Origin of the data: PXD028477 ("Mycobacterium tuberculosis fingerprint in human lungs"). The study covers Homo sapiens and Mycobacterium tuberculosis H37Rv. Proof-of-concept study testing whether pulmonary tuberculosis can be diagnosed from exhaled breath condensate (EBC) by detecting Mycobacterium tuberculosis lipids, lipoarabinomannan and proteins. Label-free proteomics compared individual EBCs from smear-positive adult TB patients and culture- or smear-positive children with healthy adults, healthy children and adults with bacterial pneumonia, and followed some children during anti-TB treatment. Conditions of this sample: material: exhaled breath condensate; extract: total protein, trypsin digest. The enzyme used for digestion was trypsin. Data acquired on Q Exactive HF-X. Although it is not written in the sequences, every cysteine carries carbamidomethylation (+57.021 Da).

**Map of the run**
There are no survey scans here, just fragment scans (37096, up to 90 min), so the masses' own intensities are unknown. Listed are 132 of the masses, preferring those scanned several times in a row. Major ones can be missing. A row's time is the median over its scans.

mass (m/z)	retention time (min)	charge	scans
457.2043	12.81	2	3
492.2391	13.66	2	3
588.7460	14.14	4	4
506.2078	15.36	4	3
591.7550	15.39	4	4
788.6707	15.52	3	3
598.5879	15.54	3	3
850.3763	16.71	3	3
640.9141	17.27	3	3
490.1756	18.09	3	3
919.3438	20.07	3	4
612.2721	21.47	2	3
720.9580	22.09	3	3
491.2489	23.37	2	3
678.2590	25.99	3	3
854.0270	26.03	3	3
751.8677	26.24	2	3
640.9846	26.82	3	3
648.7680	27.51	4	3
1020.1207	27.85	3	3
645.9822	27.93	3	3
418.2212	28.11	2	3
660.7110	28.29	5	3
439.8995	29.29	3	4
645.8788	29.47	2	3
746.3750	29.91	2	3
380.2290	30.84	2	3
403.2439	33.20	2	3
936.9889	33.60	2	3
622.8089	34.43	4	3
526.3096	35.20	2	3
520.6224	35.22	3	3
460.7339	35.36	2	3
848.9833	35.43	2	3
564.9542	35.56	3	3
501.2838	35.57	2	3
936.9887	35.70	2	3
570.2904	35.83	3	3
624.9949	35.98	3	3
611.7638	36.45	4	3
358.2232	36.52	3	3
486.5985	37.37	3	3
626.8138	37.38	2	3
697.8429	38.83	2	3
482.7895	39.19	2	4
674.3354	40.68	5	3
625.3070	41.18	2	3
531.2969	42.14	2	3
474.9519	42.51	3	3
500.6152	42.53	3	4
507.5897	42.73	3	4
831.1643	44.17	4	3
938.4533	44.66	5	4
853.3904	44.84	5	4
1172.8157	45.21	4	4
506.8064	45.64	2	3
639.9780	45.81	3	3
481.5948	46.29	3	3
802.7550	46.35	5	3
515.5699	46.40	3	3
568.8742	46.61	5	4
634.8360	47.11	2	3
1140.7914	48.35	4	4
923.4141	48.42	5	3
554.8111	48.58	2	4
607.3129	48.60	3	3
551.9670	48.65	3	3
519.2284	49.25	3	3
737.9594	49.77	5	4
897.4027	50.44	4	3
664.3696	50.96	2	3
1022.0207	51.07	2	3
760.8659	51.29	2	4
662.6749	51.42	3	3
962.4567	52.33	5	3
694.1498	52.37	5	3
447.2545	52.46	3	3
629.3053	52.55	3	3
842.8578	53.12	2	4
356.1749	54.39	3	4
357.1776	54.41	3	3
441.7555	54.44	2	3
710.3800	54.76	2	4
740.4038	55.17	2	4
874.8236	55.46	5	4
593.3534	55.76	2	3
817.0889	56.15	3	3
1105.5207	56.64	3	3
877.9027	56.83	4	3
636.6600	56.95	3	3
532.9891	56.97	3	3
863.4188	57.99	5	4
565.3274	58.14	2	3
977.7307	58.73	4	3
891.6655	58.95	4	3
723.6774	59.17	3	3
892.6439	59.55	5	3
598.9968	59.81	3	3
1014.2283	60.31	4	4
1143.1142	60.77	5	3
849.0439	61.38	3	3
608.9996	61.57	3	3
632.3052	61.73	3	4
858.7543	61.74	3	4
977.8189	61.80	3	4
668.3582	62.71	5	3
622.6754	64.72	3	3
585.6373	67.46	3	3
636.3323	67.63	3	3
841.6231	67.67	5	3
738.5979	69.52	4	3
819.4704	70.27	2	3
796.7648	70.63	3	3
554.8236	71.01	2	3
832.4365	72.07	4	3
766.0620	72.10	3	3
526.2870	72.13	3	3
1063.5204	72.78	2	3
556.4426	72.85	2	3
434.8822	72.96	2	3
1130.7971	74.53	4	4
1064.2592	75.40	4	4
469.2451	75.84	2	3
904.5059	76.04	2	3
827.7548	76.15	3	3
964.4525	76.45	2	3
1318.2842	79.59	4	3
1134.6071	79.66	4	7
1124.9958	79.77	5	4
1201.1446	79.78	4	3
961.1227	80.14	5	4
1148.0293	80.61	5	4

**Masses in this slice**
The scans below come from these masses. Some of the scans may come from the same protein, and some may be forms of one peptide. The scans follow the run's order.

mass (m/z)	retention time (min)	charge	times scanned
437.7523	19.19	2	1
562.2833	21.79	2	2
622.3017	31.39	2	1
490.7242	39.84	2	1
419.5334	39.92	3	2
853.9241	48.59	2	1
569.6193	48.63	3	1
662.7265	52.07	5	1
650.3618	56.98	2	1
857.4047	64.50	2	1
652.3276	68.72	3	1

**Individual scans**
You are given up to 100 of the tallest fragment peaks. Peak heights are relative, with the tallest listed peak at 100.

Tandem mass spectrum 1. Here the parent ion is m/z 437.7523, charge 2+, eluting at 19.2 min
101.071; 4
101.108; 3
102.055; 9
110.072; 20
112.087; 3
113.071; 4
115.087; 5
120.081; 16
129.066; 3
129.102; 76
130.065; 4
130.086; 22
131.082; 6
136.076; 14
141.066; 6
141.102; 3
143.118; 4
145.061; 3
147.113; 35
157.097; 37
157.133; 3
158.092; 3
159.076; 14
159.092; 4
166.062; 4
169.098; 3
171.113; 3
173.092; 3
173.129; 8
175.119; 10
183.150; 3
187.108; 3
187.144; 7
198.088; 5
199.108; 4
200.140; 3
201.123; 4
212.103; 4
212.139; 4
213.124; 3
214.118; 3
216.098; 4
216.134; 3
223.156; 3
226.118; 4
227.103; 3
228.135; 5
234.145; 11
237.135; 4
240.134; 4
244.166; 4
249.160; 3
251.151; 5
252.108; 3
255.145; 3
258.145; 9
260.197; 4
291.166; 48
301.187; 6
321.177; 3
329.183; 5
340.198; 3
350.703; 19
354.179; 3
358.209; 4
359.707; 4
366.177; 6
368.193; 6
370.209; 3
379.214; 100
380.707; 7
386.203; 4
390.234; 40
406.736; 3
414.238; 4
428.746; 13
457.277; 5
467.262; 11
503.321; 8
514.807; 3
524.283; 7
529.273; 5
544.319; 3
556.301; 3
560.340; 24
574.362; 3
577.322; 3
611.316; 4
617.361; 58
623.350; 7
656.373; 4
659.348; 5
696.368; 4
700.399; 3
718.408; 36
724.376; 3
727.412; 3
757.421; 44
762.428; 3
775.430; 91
Peak labels:
y(1) +K	147.113
y(2) +S	234.145
y(3) +G	291.166
y(4) +V	390.234
y(5) +I	503.321
y(6) +G	560.340
y(7) +G	617.361
y(8) +T	718.408
y(8)++	359.707
y(9) +G	775.430
b(2) +VG	157.097
b(3) +T	258.145
y(1)-NH3	130.086
y(2)-H2O	216.134
y(8)-H2O	700.399
y(8)-H2O++	350.703
y(9)-H2O	757.421
y(9)-H2O++	379.214
b(3)-H2O	240.134
b(5)-H2O	354.179
b(6)-H2O	467.262
b(8)-H2O	623.350
a(2)	129.102
precursor-H2O++	428.746
GT-CO internal	131.082
GT-H2O internal	141.066
GI-CO internal	143.118
GS internal	145.061
GT internal	159.076
GI internal	171.113
GTG-H2O internal	198.088
GTG internal	216.098
GGI internal	228.135
TGGI internal	329.183
imm. K	101.108
Leading candidate: VGTGGIVGSK
Estimated probability: 0.99

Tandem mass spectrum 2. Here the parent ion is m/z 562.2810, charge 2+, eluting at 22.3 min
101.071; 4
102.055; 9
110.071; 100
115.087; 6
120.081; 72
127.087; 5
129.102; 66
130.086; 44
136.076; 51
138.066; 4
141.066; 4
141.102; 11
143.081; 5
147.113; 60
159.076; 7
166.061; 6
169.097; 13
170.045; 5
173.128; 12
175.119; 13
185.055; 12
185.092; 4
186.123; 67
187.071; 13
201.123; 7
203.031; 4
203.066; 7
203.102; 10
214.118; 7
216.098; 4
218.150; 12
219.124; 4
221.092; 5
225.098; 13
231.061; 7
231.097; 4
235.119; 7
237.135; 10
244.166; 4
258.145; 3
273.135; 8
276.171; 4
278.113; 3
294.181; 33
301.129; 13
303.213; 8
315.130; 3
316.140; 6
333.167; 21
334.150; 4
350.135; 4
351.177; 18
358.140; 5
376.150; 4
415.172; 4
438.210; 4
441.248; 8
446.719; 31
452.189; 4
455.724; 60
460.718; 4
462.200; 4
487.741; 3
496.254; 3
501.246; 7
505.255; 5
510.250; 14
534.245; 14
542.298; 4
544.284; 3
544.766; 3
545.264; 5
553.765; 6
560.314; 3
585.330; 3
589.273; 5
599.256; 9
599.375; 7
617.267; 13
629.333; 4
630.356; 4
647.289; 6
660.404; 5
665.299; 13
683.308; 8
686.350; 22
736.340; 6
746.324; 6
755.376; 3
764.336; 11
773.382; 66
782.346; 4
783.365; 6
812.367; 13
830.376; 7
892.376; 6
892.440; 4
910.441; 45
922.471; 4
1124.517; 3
Peak labels:
y(1) +K	147.113
y(2) +F	294.181
y(3) +F	441.248
y(4) +T	542.298
y(5) +S	629.333
y(6) +G	686.350
y(7) +S	773.382
y(8) +H	910.441
y(8)++	455.724
y(9)++ +V	505.255
b(2) +NV	214.118
b(3) +H	351.177
b(4) +S	438.210
b(7) +GST	683.308
b(8) +F	830.376
y(1)-H2O	129.102
y(1)-NH3	130.086
y(2)-H2O	276.171
y(7)-H2O	755.376
y(8)-H2O	892.440
y(8)-H2O++	446.719
y(9)-H2O++	496.254
b(3)-H2O	333.167
b(3)-NH3	334.150
b(7)-H2O	665.299
b(8)-H2O	812.367
a(2)	186.123
precursor-NH3++	553.765
HS internal	225.098
VH internal	237.135
imm. H	110.071
imm. F	120.081
Leading candidate: NVHSGSTFFK
Estimated probability: 0.99

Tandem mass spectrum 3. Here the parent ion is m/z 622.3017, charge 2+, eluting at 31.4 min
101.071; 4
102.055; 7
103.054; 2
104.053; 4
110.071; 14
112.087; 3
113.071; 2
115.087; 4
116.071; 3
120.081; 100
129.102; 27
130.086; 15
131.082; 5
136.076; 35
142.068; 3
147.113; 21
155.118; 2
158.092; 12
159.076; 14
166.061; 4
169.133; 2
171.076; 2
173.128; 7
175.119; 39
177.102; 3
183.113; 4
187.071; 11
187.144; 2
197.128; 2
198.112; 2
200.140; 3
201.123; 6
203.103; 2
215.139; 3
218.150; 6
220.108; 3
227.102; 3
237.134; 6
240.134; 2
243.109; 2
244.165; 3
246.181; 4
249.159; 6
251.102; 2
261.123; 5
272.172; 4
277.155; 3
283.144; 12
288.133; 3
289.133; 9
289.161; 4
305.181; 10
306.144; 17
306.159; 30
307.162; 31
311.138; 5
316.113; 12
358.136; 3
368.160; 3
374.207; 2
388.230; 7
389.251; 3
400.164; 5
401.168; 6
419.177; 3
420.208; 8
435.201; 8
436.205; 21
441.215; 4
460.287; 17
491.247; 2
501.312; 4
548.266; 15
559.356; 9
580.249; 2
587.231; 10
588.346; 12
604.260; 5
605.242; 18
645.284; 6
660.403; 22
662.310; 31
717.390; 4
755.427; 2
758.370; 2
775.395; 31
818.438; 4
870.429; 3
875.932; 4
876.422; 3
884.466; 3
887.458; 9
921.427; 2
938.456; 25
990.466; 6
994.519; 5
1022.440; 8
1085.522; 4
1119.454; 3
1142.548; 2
Peak labels:
y(1) +K	147.113
y(2) +A	218.150
y(3) +S	305.181
y(4) +D	420.208
y(5) +A	491.247
y(6) +G	548.266
y(7) +N	662.310
y(8) +L	775.395
y(9) +Y	938.456
y(10) +F	1085.522
y(11) +G	1142.548
b(2) +TG	159.076
b(3) +F	306.144
y(1)-H2O	129.102
y(1)-NH3	130.086
y(2)-H2O	200.140
y(2)-NH3	201.123
y(7)-NH3	645.284
y(8)-NH3	758.370
b(3)-H2O	288.133
a(2)	131.082
AD internal	187.071
NGA internal	243.109
YL-CO internal	249.159
YL internal	277.155
FY-CO internal	283.144
FY internal	311.138
NGAD internal	358.136
GFY internal	368.160
imm. F	120.081
imm. Y	136.076
Leading candidate: TGFYLNGADSAK
Estimated probability: 0.99

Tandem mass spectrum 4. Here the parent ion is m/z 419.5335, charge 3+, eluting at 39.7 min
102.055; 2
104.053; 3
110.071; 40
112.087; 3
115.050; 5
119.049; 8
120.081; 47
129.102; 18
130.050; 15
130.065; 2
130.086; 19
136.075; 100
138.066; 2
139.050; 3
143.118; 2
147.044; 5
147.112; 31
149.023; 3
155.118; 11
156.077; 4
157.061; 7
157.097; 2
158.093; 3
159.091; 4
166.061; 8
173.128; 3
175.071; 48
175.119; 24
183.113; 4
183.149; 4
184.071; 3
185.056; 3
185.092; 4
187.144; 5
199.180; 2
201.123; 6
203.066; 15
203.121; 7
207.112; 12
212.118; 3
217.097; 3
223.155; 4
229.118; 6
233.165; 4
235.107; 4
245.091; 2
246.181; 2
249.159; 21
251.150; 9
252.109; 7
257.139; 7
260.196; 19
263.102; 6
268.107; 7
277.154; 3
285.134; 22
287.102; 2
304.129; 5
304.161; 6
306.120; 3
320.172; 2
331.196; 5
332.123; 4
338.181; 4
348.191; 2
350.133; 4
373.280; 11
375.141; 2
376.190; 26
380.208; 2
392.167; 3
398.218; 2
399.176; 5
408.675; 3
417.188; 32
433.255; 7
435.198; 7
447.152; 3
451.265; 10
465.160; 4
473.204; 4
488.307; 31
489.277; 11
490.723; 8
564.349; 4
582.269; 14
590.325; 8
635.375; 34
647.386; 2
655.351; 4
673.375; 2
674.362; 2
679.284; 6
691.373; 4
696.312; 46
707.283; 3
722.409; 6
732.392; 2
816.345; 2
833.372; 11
Peak labels:
y(1) +R	175.119
y(2) +E	304.161
y(3) +M	435.198
y(4) +F	582.269
y(5) +N	696.312
y(6) +H	833.372
y(6)++	417.188
y(7)++ +F	490.723
b(2) +YI	277.154
y(1)-NH3	158.093
y(5)-NH3	679.284
y(6)-NH3	816.345
y(6)-NH3++	408.675
a(2)	249.159
IFH internal	398.218
FHN internal	399.176
imm. E	102.055
imm. M	104.053
imm. H	110.071
imm. R-NH3	112.087
imm. F	120.081
imm. Y	136.075
Leading candidate: YIFHNFMER
Estimated probability: 0.99

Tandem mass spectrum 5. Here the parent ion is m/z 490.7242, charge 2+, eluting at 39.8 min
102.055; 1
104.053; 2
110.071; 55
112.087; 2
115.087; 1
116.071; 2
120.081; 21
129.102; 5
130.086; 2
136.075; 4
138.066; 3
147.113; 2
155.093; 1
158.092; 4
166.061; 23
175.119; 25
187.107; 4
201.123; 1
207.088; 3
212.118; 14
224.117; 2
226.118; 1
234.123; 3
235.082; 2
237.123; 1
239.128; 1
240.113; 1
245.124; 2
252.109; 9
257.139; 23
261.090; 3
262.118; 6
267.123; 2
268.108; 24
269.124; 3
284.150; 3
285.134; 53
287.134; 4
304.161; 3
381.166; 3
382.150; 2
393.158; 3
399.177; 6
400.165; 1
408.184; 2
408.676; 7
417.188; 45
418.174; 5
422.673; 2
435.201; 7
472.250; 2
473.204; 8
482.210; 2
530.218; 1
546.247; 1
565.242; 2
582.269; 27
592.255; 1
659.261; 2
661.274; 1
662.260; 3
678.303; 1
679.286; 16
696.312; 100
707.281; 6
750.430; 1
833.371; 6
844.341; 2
Compared with scan 4, the neutral mass is about 276.14 Da lighter. Recurring here: that scan's y(1), y(2), y(3), y(4), y(5), y(6) and y(6)++.
Peak labels:
y(1) +R	175.119
y(2) +E	304.161
y(3) +M	435.201
y(4) +F	582.269
y(5) +N	696.312
y(6) +H	833.371
y(6)++	417.188
b(2) +FH	285.134
b(3) +N	399.177
b(4) +F	546.247
y(1)-NH3	158.092
y(2)-NH3	287.134
y(3)-NH3	418.174
y(4)-NH3	565.242
y(5)-H2O	678.303
y(5)-NH3	679.286
y(6)-H2O++	408.184
y(6)-NH3++	408.676
b(2)-H2O	267.123
b(3)-H2O	381.166
b(3)-NH3	382.150
a(2)	257.139
precursor-NH3++	482.210
NF-CO internal	234.123
HN internal	252.109
ME internal	261.090
NF internal	262.118
NFM internal	393.158
HNFM internal	530.218
imm. E	102.055
imm. M	104.053
imm. H	110.071
imm. R-NH3	112.087
imm. F	120.081
Leading candidate: FHNFMER
Estimated probability: 0.99

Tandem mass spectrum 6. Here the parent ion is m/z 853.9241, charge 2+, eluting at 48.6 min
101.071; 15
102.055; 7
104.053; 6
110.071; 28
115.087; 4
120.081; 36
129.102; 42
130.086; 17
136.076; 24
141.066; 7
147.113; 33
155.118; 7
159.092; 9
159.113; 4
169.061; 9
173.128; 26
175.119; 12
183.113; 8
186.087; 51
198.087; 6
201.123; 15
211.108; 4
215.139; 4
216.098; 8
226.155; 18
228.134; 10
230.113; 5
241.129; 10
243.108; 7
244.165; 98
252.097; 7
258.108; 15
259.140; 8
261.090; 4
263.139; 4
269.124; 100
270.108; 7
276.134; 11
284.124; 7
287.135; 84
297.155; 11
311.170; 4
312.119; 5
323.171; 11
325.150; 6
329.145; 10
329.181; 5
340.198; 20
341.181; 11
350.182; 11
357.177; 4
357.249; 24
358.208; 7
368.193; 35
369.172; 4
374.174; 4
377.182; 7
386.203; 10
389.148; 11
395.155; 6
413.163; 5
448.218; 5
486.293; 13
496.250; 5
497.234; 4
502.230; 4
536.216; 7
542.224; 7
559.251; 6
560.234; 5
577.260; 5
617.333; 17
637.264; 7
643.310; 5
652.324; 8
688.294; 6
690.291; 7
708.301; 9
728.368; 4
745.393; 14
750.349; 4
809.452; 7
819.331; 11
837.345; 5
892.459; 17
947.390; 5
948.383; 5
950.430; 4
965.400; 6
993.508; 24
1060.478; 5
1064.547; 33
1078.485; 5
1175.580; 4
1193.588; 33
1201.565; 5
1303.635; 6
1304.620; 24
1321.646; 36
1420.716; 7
Peak labels:
y(1) +K	147.113
y(2) +P	244.165
y(3) +L	357.249
y(4) +E	486.293
y(5) +M	617.333
y(6) +Q	745.393
y(7) +F	892.459
y(8) +T	993.508
y(9) +A	1064.547
y(10) +E	1193.588
y(11) +Q	1321.646
y(12) +V	1420.716
b(2) +AN	186.087
b(3) +T	287.135
b(4) +V	386.203
b(6) +QE	643.310
y(1)-H2O	129.102
y(1)-NH3	130.086
y(2)-H2O	226.155
y(6)-NH3	728.368
y(10)-H2O	1175.580
y(11)-H2O	1303.635
y(11)-NH3	1304.620
y(11)-H2O++	652.324
b(2)-NH3	169.061
b(3)-H2O	269.124
b(3)-NH3	270.108
b(4)-H2O	368.193
b(5)-H2O	496.250
b(5)-NH3	497.234
a(3)	259.140
a(4)	358.208
TV-CO internal	173.128
TV-H2O internal	183.113
NT-H2O internal	198.087
TV internal	201.123
NT internal	216.098
VQ internal	228.134
QE-CO internal	230.113
QE internal	258.108
ME internal	261.090
FQ internal	276.134
TVQ-H2O internal	311.170
QEA internal	329.145
TVQ internal	329.181
VQE internal	357.177
MEL internal	374.174
TFQ internal	377.182
QME internal	389.148
ATFQ internal	448.218
QMEL internal	502.230
FQME internal	536.216
imm. Q	101.071
imm. E	102.055
imm. M	104.053
imm. F	120.081
Leading candidate: ANTVQEATFQMELPK
Estimated probability: 0.99

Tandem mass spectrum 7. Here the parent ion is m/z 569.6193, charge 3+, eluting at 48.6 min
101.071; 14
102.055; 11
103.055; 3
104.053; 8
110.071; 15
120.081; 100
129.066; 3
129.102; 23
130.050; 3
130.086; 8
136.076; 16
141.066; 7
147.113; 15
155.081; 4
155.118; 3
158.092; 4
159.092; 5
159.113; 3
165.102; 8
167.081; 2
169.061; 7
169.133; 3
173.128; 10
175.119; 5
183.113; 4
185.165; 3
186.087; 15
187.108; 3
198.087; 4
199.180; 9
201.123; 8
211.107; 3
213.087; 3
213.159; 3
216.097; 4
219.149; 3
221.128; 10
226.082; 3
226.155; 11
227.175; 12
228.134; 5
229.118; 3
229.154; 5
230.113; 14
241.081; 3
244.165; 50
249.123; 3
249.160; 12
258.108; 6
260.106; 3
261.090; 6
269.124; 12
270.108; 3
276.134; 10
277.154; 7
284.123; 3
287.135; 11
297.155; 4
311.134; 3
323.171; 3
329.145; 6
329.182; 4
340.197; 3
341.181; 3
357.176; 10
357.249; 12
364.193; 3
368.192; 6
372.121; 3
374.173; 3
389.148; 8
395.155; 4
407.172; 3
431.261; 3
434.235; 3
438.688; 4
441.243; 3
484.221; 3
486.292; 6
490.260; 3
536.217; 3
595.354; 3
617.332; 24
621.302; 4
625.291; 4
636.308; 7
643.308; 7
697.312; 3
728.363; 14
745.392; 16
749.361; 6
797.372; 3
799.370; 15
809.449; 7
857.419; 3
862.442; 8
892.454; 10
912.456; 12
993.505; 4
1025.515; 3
Same neutral mass as scan 6, in a different charge state and at about the same time. The peaks in common include that scan's y(1), y(2), y(3), y(4), y(5), y(6), y(7) and y(8).
Peak labels:
y(1) +K	147.113
y(2) +P	244.165
y(3) +L	357.249
y(4) +E	486.292
y(5) +M	617.332
y(6) +Q	745.392
y(7) +F	892.454
y(8) +T	993.505
b(2) +AN	186.087
b(3) +T	287.135
b(6) +VQE	643.308
y(1)-H2O	129.102
y(1)-NH3	130.086
y(2)-H2O	226.155
y(6)-NH3	728.363
y(6)-H2O++	364.193
b(2)-NH3	169.061
b(3)-H2O	269.124
b(3)-NH3	270.108
b(4)-H2O	368.192
b(6)-H2O	625.291
b(7)-NH3	697.312
b(8)-H2O	797.372
a(2)	158.092
TV-CO internal	173.128
TV-H2O internal	183.113
NT-H2O internal	198.087
TV internal	201.123
NT internal	216.097
TF-CO internal	221.128
VQ internal	228.134
QE-CO internal	230.113
TF internal	249.123
QE internal	258.108
QM internal	260.106
ME internal	261.090
FQ internal	276.134
QEA-H2O internal	311.134
QEA internal	329.145
TVQ internal	329.182
VQE internal	357.176
MEL internal	374.173
QME internal	389.148
FQM internal	407.172
FQME internal	536.217
imm. Q	101.071
imm. E	102.055
imm. M	104.053
imm. F	120.081
Leading candidate: ANTVQEATFQMELPK
Estimated probability: 0.99

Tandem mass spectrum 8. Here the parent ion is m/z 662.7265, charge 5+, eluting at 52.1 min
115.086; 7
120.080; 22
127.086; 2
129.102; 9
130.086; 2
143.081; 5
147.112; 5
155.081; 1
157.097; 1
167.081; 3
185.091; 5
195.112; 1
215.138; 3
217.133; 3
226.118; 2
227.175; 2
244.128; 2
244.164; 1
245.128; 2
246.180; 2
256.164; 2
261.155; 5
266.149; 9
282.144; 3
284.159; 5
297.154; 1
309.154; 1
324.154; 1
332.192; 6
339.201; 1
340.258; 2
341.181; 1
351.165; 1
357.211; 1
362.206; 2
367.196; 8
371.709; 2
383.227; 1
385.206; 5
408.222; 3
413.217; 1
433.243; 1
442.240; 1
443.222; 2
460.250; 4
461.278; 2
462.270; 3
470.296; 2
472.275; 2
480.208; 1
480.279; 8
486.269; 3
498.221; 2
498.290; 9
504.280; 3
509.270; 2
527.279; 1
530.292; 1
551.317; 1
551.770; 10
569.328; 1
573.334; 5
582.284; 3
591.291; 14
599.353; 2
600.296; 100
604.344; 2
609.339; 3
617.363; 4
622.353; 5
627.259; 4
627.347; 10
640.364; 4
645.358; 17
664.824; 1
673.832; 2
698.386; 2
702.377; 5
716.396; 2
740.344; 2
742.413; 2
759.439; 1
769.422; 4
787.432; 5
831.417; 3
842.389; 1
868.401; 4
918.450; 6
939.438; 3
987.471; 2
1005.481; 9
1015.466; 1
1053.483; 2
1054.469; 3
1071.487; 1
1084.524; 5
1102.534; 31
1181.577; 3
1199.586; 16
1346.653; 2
Peak labels: none
Leading candidate: unidentified
Seems to contain ions of: AAPSVTLFPPSSEELQANK/3 at m/z 662.67, with b(2) 143.081, y(1) 147.112, y(2) 261.155, y(3) 332.192, y(4) 460.250, b(6) 527.279, y(5) 573.334, b(7) 640.364, y(6) 702.377, b(8) 787.432, y(7) 831.417, y(8) 918.450, y(9) 1005.481, y(10) 1102.534, y(11) 1199.586, y(12) 1346.653

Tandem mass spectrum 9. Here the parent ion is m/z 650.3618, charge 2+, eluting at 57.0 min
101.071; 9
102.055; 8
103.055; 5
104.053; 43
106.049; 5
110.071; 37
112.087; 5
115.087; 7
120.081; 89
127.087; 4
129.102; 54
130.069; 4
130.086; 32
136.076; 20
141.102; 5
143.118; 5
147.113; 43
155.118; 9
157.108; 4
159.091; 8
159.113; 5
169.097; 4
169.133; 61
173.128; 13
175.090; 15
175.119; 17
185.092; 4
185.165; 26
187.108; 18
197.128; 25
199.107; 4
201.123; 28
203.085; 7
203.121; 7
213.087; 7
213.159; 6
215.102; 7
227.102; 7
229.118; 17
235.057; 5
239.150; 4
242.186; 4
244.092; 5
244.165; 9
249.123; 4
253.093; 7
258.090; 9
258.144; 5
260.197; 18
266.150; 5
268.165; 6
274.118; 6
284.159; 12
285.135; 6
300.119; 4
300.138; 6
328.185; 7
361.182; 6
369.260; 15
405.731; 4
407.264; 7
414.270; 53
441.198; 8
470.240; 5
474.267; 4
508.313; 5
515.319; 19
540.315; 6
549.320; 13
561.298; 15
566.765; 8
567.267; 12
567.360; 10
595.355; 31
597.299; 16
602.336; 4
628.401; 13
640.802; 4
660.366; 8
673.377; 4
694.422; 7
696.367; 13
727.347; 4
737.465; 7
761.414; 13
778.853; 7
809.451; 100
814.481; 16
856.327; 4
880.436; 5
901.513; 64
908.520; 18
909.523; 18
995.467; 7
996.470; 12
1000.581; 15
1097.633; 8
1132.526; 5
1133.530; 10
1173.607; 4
Peak labels:
y(1) +K	147.113
y(2) +L	260.197
y(4) +PG	414.270
y(5) +T	515.319
y(6) +I	628.401
y(7) +W	814.481
y(8) +S	901.513
y(9) +V	1000.581
y(10) +P	1097.633
y(10)++	549.320
b(2) +MA	203.085
b(3) +P	300.138
y(1)-H2O	129.102
y(1)-NH3	130.086
y(2)-H2O	242.186
y(10)-H2O++	540.315
a(2)	175.090
PVS-H2O internal	266.150
APV internal	268.165
PVS internal	284.159
PVSW internal	470.240
imm. M	104.053
imm. W	159.091
Leading candidate: MAPVSWITPGLK
Estimated probability: 0.99

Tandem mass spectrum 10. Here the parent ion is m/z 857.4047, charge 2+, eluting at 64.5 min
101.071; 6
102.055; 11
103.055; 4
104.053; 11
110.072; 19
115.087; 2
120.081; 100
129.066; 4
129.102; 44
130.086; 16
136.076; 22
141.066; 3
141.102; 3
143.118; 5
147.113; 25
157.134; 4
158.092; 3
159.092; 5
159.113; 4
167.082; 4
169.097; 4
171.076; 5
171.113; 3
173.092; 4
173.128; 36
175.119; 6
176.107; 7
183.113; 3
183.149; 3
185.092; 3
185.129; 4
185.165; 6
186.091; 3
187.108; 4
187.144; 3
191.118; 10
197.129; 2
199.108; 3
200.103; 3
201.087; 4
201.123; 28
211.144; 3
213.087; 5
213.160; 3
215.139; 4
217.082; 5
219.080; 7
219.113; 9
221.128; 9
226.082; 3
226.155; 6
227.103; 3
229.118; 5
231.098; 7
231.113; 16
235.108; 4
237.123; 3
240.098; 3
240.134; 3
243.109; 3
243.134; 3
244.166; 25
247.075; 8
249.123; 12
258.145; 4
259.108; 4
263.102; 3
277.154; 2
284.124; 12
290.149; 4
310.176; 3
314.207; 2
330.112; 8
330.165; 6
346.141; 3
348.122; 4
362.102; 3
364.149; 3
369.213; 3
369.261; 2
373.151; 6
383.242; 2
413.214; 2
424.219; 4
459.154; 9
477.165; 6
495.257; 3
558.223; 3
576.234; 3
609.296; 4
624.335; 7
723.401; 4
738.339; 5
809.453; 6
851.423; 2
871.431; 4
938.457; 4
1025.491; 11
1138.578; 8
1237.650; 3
Peak labels:
y(1) +K	147.113
y(2) +Y	310.176
y(3) +N	424.219
y(4) +A	495.257
y(5) +N	609.296
y(6) +E	738.339
y(7) +L	851.423
y(8) +S	938.457
y(9) +S	1025.491
y(10) +I	1138.578
y(11) +V	1237.650
b(2) +DM	247.075
b(3) +T	348.122
b(4) +E	477.165
b(5) +V	576.234
y(1)-H2O	129.102
y(1)-NH3	130.086
b(3)-H2O	330.112
b(4)-H2O	459.154
b(5)-H2O	558.223
a(2)	219.080
TEV internal	330.165
imm. E	102.055
imm. M	104.053
imm. Y	136.076
Leading candidate: DMTEVISSLENANYK
Estimated probability: 0.99

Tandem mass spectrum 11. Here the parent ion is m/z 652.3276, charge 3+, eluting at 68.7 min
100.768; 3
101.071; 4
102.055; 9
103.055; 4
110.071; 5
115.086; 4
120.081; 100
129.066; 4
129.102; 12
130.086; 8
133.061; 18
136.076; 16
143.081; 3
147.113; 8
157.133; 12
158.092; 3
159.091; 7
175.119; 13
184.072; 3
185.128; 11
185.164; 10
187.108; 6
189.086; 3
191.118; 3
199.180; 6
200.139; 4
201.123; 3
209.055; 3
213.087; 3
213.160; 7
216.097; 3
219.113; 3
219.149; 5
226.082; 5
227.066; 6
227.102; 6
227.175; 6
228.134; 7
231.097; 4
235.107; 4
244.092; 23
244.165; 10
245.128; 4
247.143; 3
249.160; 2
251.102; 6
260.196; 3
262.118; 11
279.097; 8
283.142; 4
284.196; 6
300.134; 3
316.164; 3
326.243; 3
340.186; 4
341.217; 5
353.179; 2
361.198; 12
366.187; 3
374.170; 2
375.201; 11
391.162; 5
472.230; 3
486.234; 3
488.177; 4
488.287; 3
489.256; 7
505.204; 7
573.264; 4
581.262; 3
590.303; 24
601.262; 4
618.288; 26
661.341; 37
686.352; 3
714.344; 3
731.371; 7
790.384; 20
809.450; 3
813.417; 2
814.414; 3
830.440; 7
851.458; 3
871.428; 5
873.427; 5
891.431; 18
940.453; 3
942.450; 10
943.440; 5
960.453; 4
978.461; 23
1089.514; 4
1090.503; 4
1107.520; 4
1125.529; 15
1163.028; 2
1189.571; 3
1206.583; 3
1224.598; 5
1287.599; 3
Peak labels:
y(1) +R	175.119
y(2) +W	361.198
y(3) +Q	489.256
y(4) +T	590.303
y(5) +A	661.341
y(6) +E	790.384
y(7) +T	891.431
y(8) +S	978.461
y(9) +F	1125.529
y(10) +V	1224.598
b(2) +DQ	244.092
b(3) +F	391.162
b(4) +N	505.204
b(5) +L	618.288
b(6) +I	731.371
b(7) +V	830.440
y(1)-NH3	158.092
y(3)-NH3	472.230
y(7)-H2O	873.427
y(8)-H2O	960.453
y(9)-H2O	1107.520
y(10)-H2O	1206.583
b(2)-H2O	226.082
b(2)-NH3	227.066
b(4)-NH3	488.177
b(5)-NH3	601.262
b(6)-NH3	714.344
b(7)-NH3	813.417
a(2)	216.097
IV-CO internal	185.164
ST internal	189.086
LI-CO internal	199.180
NL-CO internal	200.139
TE-H2O internal	213.087
IV internal	213.160
VF-CO internal	219.149
LI internal	227.175
NL internal	228.134
TE internal	231.097
FS internal	235.107
VF internal	247.143
FN internal	262.118
LIV internal	326.243
NLI internal	341.217
FNL internal	375.201
FNLI internal	488.287
imm. Q	101.071
imm. E	102.055
imm. F	120.081
imm. W	159.091
Leading candidate: DQFNLIVFSTEATQWR
Estimated probability: 0.99

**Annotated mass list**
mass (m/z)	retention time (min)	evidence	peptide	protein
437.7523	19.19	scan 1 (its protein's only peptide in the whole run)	VGTGGIVGSK	IGLV9-49 (rests on one peptide)
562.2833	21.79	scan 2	NVHSGSTFFK	ITIH4
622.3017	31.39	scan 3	TGFYLNGADSAK	APOH
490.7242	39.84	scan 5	FHNFMER	ITIH4
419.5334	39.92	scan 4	YIFHNFMER	ITIH4
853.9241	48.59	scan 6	ANTVQEATFQMELPK	ITIH4
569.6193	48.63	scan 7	ANTVQEATFQMELPK	ITIH4
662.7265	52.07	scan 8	unknown	-
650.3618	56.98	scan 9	MAPVSWITPGLK	A1BG
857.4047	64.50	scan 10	DMTEVISSLENANYK	C2
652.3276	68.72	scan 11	DQFNLIVFSTEATQWR	ITIH4

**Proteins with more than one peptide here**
- Scans 2, 4, 5, 6, 7 and 11: 5 peptides of Inter-alpha-trypsin inhibitor heavy chain H4 (ITIH4, Q14624). These scans cover residues 61-75, 308-323, 538-546 and 617-626 of its 930 residues.